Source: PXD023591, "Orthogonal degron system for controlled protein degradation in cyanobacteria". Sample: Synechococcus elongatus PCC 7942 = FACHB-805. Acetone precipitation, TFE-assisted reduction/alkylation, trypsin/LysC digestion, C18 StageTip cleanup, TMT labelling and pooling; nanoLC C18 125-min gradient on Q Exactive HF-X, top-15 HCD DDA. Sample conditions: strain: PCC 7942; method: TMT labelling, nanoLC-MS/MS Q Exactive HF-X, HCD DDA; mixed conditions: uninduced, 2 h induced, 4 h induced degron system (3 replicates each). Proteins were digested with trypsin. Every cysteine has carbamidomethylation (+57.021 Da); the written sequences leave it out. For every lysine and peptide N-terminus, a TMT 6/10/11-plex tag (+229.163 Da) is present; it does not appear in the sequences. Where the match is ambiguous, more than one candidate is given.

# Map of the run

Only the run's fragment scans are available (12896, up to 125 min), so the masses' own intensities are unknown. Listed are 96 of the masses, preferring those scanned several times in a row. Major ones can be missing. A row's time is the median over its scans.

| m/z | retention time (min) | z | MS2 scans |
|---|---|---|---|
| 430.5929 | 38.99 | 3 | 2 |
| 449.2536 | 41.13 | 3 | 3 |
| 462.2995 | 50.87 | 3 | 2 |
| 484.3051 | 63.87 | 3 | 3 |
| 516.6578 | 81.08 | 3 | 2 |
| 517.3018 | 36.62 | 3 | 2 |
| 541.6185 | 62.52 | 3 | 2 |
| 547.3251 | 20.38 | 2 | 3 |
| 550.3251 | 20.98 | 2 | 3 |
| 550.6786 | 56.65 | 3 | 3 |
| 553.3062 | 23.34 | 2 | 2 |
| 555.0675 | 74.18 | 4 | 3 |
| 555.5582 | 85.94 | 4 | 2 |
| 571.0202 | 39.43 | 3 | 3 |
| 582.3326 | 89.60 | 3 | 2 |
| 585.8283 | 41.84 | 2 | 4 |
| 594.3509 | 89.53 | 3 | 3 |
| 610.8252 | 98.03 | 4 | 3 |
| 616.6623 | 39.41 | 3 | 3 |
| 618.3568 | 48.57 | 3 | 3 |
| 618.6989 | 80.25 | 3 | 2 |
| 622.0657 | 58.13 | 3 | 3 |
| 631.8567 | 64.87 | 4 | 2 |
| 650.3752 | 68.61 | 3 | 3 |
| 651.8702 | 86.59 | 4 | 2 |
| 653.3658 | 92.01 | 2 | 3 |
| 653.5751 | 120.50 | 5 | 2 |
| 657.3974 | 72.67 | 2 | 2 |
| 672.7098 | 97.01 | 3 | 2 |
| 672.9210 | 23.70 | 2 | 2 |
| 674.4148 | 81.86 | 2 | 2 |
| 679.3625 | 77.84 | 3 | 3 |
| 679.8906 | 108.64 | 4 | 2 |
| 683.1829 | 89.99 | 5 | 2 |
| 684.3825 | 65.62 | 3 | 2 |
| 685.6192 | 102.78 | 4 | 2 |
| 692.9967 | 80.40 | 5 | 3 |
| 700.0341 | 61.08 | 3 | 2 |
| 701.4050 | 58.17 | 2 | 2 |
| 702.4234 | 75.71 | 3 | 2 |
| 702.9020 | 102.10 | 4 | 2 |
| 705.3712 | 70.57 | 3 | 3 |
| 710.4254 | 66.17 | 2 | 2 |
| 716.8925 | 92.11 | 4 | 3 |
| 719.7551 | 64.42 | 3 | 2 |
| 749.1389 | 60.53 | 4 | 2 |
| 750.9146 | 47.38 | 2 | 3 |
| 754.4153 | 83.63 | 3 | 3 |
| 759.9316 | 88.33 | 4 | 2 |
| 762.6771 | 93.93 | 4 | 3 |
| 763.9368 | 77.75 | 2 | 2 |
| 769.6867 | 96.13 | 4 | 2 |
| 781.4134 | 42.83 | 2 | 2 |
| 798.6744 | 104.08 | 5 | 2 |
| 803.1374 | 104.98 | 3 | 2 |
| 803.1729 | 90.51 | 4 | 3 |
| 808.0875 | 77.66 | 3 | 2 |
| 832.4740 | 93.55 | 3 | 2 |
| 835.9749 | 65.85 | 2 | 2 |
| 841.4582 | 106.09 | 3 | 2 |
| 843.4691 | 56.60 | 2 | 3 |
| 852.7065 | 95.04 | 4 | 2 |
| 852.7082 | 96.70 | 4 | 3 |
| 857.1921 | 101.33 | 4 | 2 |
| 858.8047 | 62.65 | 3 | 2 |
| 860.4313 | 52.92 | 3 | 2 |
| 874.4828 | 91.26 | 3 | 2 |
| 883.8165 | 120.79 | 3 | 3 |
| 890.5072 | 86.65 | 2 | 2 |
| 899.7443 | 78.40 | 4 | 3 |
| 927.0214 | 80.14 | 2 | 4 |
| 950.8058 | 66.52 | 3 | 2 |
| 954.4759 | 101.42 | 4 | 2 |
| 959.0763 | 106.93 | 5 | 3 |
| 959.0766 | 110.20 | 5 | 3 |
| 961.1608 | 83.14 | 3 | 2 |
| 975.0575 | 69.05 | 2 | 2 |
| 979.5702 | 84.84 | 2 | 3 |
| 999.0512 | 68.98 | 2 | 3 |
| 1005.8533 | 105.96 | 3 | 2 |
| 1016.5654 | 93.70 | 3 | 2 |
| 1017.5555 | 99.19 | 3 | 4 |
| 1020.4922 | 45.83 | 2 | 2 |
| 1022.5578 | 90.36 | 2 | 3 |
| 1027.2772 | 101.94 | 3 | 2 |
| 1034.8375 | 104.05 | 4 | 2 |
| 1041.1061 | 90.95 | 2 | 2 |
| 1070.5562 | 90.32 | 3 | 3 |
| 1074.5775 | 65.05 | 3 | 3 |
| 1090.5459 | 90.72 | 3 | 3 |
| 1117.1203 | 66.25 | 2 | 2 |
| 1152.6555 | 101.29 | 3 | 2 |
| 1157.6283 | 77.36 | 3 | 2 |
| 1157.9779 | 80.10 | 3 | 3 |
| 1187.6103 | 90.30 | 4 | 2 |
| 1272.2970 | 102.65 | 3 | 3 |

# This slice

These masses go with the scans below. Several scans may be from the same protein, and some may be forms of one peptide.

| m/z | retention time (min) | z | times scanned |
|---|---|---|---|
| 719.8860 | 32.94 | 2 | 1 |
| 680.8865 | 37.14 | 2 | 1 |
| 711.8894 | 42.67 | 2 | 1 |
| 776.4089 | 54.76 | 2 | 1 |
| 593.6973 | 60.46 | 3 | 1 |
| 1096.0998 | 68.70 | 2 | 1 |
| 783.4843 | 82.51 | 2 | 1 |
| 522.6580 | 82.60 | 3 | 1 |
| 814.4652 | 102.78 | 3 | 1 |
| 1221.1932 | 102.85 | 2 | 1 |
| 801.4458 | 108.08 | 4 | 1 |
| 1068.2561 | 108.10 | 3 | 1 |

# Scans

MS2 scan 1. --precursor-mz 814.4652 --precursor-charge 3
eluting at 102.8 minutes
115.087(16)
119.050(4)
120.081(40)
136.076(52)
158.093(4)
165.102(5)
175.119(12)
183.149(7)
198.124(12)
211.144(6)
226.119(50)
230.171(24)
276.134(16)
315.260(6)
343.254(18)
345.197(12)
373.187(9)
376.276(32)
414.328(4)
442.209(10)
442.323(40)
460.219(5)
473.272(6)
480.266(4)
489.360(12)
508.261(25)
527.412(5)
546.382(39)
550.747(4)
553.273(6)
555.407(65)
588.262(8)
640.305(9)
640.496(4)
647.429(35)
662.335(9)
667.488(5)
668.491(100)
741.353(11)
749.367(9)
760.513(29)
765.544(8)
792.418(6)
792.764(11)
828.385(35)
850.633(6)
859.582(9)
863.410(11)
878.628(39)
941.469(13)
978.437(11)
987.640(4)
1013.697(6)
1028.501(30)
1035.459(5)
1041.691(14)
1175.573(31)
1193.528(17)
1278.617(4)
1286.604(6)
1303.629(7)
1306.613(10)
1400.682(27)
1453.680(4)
Fragment assignments:
  668.491 b4
  555.407 b3
  136.076 Imm-Y
  226.119 int. PQ
  442.323 b2
  120.081 Imm-F
  878.628 b6
  828.385 y8
  1175.573 y11
  1028.501 y10
  1400.682 y13
  230.171 cleaved tag
  343.254 b1
  276.134 int. QF
  1041.691 b7
  941.469 y9
  175.119 y1
  198.124 int. PQ-CO
  741.353 y7
  373.187 int. PQF
  640.305 y6
  765.544 b5
  183.149 int. LP-CO
  1303.629 y12
  1013.697 a7
  211.144 int. LP
  1286.604 y12-NH3
  553.273 y5
  315.260 a1
  850.633 a6
  527.412 a3
  460.219 int. PQFS
  640.496 a4
  414.328 a2
  158.093 y1-NH3
Assignment: LVILPLYPQFSISTSGSSFR - very high

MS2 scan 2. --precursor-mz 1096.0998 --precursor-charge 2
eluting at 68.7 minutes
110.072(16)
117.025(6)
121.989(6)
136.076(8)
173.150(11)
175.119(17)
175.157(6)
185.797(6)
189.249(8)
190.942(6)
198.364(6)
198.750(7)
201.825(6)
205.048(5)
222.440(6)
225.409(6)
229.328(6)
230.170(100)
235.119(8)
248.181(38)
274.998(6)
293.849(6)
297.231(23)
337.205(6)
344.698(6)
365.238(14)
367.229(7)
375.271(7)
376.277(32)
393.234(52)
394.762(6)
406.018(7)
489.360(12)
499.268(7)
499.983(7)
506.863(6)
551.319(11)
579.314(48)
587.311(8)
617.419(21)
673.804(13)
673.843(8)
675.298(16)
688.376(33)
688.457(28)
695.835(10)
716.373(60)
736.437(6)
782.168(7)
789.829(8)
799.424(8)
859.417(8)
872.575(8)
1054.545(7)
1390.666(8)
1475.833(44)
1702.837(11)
Fragment assignments:
  230.170 cleaved tag
  716.373 b3
  393.234 b1
  579.314 b2
  1475.833 y11
  688.376 a3
  376.277 y1
  688.457 y4
  617.419 y3
  110.072 Imm-H
  675.298 int. PFTEEA
  365.238 a1
  489.360 y2
  551.319 a2
  1702.837 b12
  695.835 b9++
  235.119 int. HP
  1390.666 b9
  872.575 y6
  136.076 Imm-Y
Assignment: YWHPFTEEAIAQIK - very high

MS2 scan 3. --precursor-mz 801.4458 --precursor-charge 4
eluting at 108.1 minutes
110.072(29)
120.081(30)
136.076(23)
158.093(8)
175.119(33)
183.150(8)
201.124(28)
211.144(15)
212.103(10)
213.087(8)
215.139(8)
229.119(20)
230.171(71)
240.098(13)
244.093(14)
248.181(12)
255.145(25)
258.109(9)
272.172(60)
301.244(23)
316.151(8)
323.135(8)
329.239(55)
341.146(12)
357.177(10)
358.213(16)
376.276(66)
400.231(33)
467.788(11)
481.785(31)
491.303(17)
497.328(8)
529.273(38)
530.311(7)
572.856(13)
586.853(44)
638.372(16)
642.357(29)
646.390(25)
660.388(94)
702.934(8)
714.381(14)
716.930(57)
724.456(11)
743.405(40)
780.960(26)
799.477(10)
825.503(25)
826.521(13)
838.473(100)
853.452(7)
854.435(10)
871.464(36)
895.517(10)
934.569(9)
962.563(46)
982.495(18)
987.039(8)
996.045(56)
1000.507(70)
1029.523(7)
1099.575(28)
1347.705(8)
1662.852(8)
Fragment assignments:
  838.473 b13++
  660.388 b10++
  230.171 cleaved tag
  1000.507 y8
  272.172 y2
  716.930 b11++
  996.045 b16++
  329.239 b1
  962.563 b7
  586.853 b9++
  743.405 y6
  529.273 y4
  871.464 y7
  175.119 y1
  400.231 y3
  481.785 b7++
  120.081 Imm-F
  110.072 Imm-H
  642.357 y5
  1099.575 y9
  201.124 int. LS
  780.960 b12++
  255.145 y2-NH3
  825.503 b6
  301.244 a1
  229.119 int. DL
  982.495 y8-H2O
  358.213 int. PLF
  211.144 int. PL
  244.093 int. QD
  714.381 int. PLFIQD
  240.098 int. EQ-H2O
  724.456 b5
  357.177 int. IQD
  854.435 y7-NH3
  934.569 a7
  258.109 int. EQ
  316.151 int. DLS
  987.039 b16-H2O++
  215.139 int. TL
  183.150 int. PL-CO
  497.328 b3
  158.093 y1-NH3
  853.452 y7-H2O
  530.311 b8++
Assignment: VPALNTHPLFIQDLSDLVEQTLEQPR - high

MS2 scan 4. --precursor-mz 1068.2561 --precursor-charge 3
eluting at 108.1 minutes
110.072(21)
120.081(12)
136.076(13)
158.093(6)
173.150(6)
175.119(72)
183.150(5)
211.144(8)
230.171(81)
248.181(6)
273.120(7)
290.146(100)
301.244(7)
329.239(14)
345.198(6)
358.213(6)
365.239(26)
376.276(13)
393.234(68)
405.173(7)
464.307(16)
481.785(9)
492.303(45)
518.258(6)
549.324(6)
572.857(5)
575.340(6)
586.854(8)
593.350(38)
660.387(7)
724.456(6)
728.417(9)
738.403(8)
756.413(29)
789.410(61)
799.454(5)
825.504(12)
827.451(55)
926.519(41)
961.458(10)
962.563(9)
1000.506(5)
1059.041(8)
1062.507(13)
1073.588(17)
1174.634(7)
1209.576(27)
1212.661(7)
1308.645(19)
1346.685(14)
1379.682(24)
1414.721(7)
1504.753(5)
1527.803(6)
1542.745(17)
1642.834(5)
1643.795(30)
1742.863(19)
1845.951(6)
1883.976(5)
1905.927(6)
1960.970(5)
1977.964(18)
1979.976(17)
Same neutral mass as scan 3, in a different charge state and at about the same time. Recurring here: that scan's b5, b6, b7, b7++, b9++, b10++, y1 and y8.
Fragment assignments:
  230.171 cleaved tag
  175.119 y1
  110.072 Imm-H
  329.239 b1
  825.504 b6
  120.081 Imm-F
  481.785 b7++
  962.563 b7
  586.854 b9++
  1212.661 y10
  1414.721 y12
  660.387 b10++
  301.244 a1
  158.093 y1-NH3
  1527.803 y13
  724.456 b5
  1000.506 y8
  1883.976 y16
  1642.834 y14
Assignment: VPALNTHPLFIQDLSDLVEQTLEQPR - high
Further peaks fit a co-eluting peptide: YVTYAVFTGDASILDDR/2 at m/z 1068.06, with y2 290.146, y3 405.173, b2 492.303, y4 518.258, b3 593.350, b4 756.413, y7 789.410, b5 827.451, b6 926.519, y9 961.458, y10 1062.507, b7 1073.588, b8 1174.634, y11 1209.576, y12 1308.645, b10 1346.685, y13 1379.682, b12 1504.753, y14 1542.745, y15 1643.795, y16 1742.863, b15 1845.951, b16 1960.970

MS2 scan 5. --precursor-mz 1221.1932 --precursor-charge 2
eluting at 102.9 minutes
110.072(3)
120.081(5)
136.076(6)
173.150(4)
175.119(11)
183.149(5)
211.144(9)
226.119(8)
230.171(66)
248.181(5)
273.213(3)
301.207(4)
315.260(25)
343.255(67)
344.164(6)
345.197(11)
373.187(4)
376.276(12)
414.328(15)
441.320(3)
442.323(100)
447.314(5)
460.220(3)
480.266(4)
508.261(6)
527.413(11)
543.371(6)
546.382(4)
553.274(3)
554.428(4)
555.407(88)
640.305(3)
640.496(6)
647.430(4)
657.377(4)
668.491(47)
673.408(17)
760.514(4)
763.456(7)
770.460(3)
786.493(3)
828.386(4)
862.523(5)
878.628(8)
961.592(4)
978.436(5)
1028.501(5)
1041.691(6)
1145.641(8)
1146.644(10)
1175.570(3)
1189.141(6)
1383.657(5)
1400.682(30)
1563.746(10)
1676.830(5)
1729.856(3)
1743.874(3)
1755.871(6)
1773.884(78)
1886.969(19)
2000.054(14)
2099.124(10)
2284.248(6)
The same neutral mass as scan 1, in a different charge state and at about the same time. Recurring here: that scan's b7, y1, y5, y6, y8, y10, y11 and y13.
Fragment assignments:
  442.323 b2
  555.407 b3
  1773.884 y16
  343.255 b1
  230.171 cleaved tag
  668.491 b4
  1400.682 y13
  315.260 a1
  1886.969 y17
  414.328 a2
  2000.054 y18
  175.119 y1
  527.413 a3
  1563.746 y14
  2099.124 y19
  211.144 int. LP
  226.119 int. PQ
  878.628 b6
  640.496 a4
  1755.871 y16-H2O
  136.076 Imm-Y
  1041.691 b7
  120.081 Imm-F
  183.149 int. LP-CO
  1676.830 y15
  1028.501 y10
  1383.657 y13-NH3
  828.386 y8
  373.187 int. PQF
  640.305 y6
  1175.570 y11
  460.220 int. PQFS
  553.274 y5
Assignment: LVILPLYPQFSISTSGSSFR - very high

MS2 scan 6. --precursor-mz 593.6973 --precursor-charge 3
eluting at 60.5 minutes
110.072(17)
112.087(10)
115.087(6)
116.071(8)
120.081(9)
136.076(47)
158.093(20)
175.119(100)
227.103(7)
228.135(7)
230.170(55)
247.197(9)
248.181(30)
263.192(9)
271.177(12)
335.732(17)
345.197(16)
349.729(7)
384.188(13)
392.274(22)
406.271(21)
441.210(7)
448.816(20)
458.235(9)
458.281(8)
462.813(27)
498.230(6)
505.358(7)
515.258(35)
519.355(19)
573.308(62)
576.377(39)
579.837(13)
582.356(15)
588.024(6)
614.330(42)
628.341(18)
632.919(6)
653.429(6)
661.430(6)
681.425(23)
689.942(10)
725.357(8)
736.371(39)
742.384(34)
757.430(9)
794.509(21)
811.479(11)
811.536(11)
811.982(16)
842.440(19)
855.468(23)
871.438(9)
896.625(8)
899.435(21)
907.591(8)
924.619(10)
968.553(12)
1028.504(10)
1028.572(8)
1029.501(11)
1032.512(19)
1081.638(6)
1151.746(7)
Fragment assignments:
  175.119 y1
  230.170 cleaved tag
  576.377 b9++
  515.258 y5
  742.384 y7
  462.813 b7++
  855.468 y8
  681.425 b5-NH3
  794.509 b6-NH3
  406.271 b6++
  158.093 y1-NH3
  519.355 b8++
  628.341 y6
  582.356 b4-NH3
  384.188 y3-NH3
  968.553 y9
  811.536 b6
  924.619 b7
  689.942 b12++
  112.087 Imm-R-NH3
  458.235 y4
  896.625 a7
  725.357 y7-NH3
  907.591 b7-NH3
  227.103 int. PE
  441.210 y4-NH3
  349.729 b5++
  228.135 int. LN
  1151.746 b9
  661.430 b11++
  632.919 b10++
  588.024 precursor-NH3+++
  498.230 y5-NH3
  1081.638 y10
Assignment: GRVGVLLLNLGGPER - very high
Further peaks fit a co-eluting peptide: DLDYYLR/2 at m/z 593.82, with b2 458.281, b3 573.308, y4 614.330, b4 736.371, y6 842.440, b5 899.435

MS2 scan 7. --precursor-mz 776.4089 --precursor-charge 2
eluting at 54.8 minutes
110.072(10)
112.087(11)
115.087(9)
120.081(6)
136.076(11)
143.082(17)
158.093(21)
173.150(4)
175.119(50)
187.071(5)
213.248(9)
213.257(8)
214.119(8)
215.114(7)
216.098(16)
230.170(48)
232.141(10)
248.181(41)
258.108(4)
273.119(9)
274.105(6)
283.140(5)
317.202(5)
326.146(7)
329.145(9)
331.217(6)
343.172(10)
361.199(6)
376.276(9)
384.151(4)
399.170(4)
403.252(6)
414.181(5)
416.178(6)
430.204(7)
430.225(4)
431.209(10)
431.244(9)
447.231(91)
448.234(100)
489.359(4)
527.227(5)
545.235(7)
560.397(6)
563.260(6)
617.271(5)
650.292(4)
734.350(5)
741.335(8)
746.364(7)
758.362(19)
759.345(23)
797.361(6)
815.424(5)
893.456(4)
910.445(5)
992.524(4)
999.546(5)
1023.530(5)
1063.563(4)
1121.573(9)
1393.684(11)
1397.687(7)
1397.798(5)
Fragment assignments:
  175.119 y1
  230.170 cleaved tag
  158.093 y1-NH3
  136.076 Imm-Y
  112.087 Imm-R-NH3
  1121.573 y9
  431.244 b2
  403.252 a2
  815.424 b5
  317.202 b1
  999.546 b7
Assignment: SNPWTLAYQSR - very high
Further peaks fit a co-eluting peptide: TFNETAVALK/2 at m/z 776.46, with y1 376.276, y2 489.359, y3 560.397, b6 893.456, b7 992.524, b8 1063.563

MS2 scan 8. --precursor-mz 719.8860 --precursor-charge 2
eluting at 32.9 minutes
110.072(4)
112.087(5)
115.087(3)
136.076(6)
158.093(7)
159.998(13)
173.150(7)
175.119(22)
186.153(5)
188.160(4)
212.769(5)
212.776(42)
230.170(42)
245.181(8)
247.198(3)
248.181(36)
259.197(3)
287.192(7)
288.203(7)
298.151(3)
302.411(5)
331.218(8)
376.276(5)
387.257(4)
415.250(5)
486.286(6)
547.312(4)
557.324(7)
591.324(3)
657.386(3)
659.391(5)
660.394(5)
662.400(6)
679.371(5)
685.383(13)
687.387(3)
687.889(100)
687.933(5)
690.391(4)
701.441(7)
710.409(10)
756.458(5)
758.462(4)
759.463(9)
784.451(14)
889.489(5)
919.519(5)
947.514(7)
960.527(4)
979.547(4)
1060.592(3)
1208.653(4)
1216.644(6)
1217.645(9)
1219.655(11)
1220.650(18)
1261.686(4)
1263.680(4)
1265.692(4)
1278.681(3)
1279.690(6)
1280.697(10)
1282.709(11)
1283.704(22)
Fragment assignments:
  687.889 precursor-CH4SO++
  230.170 cleaved tag
  175.119 y1
  784.451 b6
  685.383 b5
  158.093 y1-NH3
  557.324 b4
  287.192 b1
  947.514 b7
  486.286 b3
  136.076 Imm-Y
  112.087 Imm-R-NH3
  415.250 b2
  889.489 y8-CH4SO
  919.519 a7
  756.458 a6
  960.527 y9-CH4SO
  387.257 a2
  690.391 y6-CH4SO
  657.386 a5
  259.197 a1
  1060.592 b8
  591.324 y5-CH4SO
Assignment: GQAAQVYIGM[Oxidation]R - very high

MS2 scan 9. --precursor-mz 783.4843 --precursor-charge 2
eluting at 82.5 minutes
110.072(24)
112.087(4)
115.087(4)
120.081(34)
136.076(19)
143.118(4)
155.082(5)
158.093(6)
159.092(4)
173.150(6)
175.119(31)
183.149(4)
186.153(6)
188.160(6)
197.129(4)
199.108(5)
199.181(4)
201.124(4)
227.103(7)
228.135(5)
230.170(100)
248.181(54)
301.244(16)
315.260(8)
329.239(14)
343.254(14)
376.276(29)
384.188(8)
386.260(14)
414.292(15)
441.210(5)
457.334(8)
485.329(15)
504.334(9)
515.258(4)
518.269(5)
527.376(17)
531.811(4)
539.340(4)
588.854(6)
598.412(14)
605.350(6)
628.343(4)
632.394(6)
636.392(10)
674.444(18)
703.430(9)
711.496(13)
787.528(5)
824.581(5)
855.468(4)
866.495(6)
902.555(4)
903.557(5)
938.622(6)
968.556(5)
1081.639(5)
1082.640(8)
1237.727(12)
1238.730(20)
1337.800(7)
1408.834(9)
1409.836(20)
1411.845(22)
Compared with scan 6, the neutral mass is about 213.12 Da lighter. The peaks in common include that scan's y1, y5, y6, y8, y9 and y10. Moved by the same mass: that scan's b6 to 598.412 (b4 here), b7 to 711.496 (b5 here), b9 to 938.622 (b7 here).
Fragment assignments:
  230.170 cleaved tag
  175.119 y1
  301.244 a1
  485.329 b3
  598.412 b4
  329.239 b1
  386.260 b2
  711.496 b5
  1237.727 y12
  384.188 y3-NH3
  457.334 a3
  158.093 y1-NH3
  938.622 b7
  228.135 int. LGG
  1081.639 y10
  824.581 b6
  441.210 y4-NH3
  968.556 y9
  855.468 y8
  112.087 Imm-R-NH3
  515.258 y5
  628.343 y6
Assignment: VGVLLLNLGGPER - very high
Further peaks fit a co-eluting peptide: LAIFIDGNNM[Oxidation]FYAQQK/3 at m/z 783.09, with y1 376.276, b2 414.292, y2 504.334, b3 527.376, y3 632.394, b4 674.444, y4 703.430, b5 787.528, y5 866.495, b6 902.555

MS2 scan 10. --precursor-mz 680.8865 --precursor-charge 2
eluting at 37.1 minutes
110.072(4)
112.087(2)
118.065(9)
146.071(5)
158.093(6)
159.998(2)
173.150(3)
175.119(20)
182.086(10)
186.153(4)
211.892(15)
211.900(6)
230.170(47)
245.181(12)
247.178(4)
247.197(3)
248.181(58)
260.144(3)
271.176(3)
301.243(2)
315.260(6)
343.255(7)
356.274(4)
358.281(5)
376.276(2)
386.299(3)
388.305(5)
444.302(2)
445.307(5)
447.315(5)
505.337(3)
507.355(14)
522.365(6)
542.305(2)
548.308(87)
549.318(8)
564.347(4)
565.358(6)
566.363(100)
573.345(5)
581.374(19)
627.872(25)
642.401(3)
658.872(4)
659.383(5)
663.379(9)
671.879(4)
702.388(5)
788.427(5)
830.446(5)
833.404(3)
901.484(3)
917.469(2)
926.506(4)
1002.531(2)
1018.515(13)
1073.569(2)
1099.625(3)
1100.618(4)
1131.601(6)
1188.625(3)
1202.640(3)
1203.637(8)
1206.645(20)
Fragment assignments:
  230.170 cleaved tag
  175.119 y1
  1018.515 y9
  343.255 b1
  315.260 a1
  158.093 y1-NH3
  830.446 b5
  788.427 y7
  573.345 b3
  702.388 b4
  659.383 y6
  671.879 precursor-H2O++
  901.484 b6
  271.176 y2-NH3
  1073.569 b8
  917.469 y8
  444.302 b2
  112.087 Imm-R-NH3
  1002.531 b7
Assignment: ITEEQATALR - high

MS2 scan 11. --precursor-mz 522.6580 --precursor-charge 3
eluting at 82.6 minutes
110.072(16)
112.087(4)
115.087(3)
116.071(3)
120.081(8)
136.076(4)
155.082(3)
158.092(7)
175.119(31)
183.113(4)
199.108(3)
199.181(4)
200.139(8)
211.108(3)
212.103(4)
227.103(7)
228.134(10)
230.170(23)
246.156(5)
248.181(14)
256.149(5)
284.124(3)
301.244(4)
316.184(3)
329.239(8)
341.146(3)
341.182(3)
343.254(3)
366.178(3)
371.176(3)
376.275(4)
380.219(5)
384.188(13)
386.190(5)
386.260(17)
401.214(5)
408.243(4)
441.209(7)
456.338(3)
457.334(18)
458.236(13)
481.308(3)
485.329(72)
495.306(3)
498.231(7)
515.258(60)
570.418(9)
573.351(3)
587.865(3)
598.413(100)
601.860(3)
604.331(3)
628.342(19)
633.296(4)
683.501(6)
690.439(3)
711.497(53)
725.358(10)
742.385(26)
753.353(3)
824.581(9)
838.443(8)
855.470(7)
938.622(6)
The same neutral mass as scan 9, in a different charge state and at about the same time. Recurring here: that scan's b4, b5, b6, b7, y1, y5, y6 and y8.
Fragment assignments:
  598.413 b4
  485.329 b3
  515.258 y5
  711.497 b5
  175.119 y1
  742.385 y7
  230.170 cleaved tag
  628.342 y6
  457.334 a3
  386.260 b2
  458.236 y4
  384.188 y3-NH3
  725.358 y7-NH3
  228.134 int. LN
  570.418 a4
  824.581 b6
  329.239 b1
  838.443 y8-NH3
  200.139 int. LN-CO
  227.103 int. PE
  855.470 y8
  498.231 y5-NH3
  441.209 y4-NH3
  158.092 y1-NH3
  938.622 b7
  683.501 a5
  401.214 y3
  112.087 Imm-R-NH3
  301.244 a1
  212.103 int. GGP
  155.082 int. GP
  199.108 int. PE-CO
  284.124 int. GPE
  341.146 int. GGPE
Assignment: VGVLLLNLGGPER - very high

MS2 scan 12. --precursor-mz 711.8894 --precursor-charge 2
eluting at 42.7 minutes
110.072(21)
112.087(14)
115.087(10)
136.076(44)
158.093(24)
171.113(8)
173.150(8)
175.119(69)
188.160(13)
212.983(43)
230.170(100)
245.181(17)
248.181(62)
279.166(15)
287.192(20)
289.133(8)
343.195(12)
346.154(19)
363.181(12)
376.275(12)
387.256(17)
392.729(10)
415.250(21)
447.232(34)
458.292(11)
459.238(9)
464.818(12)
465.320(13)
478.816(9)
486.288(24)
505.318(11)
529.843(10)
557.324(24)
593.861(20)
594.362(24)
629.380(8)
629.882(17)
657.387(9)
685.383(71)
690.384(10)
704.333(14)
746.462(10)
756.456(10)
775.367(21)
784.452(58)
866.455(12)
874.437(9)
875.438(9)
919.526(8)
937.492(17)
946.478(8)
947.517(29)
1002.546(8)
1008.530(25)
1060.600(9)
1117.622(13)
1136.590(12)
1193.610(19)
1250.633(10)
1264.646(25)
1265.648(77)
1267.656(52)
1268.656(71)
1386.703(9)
Compared with scan 8, this peptide measures about 15.99 Da lighter. Recurring here: scan 8's b2, b3, b4, b5, b6, b7, b8 and y1.
Fragment assignments:
  230.170 cleaved tag
  685.383 b5
  175.119 y1
  784.452 b6
  136.076 Imm-Y
  947.517 b7
  1008.530 y9
  486.288 b3
  158.093 y1-NH3
  557.324 b4
  415.250 b2
  287.192 b1
  346.154 y3-NH3
  387.256 a2
  937.492 y8
  112.087 Imm-R-NH3
  1117.622 b9
  1136.590 y10
  363.181 y3
  866.455 y7
  458.292 a3
  756.456 a6
  1060.600 b8
  459.238 y4-NH3
  657.387 a5
  289.133 y2-NH3
  919.526 a7
Assignment: GQAAQVYIGMR - very high

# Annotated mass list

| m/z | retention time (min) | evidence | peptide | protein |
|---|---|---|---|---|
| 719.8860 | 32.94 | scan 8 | GQAAQVYIGM[Oxidation]R | hemH |
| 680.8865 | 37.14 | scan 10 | ITEEQATALR | hemH |
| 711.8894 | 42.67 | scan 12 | GQAAQVYIGMR | hemH |
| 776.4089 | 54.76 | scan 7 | SNPWTLAYQSR | hemH |
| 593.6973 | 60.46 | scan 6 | GRVGVLLLNLGGPER | hemH |
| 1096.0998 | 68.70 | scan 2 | YWHPFTEEAIAQIK | hemH |
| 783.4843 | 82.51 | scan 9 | VGVLLLNLGGPER | hemH |
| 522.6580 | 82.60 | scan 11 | VGVLLLNLGGPER | hemH |
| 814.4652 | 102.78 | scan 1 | LVILPLYPQFSISTSGSSFR | hemH |
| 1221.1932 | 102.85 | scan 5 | LVILPLYPQFSISTSGSSFR | hemH |
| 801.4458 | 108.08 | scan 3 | VPALNTHPLFIQDLSDLVEQTLEQPR | hemH |
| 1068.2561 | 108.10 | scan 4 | VPALNTHPLFIQDLSDLVEQTLEQPR | hemH |

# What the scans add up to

- Scans 1, 2, 3, 4, 5, 6, 7, 8, 9, 10, 11 and 12: 8 peptides of Ferrochelatase (hemH, Q31S00). These scans cover residues 2-16, 73-82, 89-113, 120-139, 228-238 and 301-326 of its 387 residues.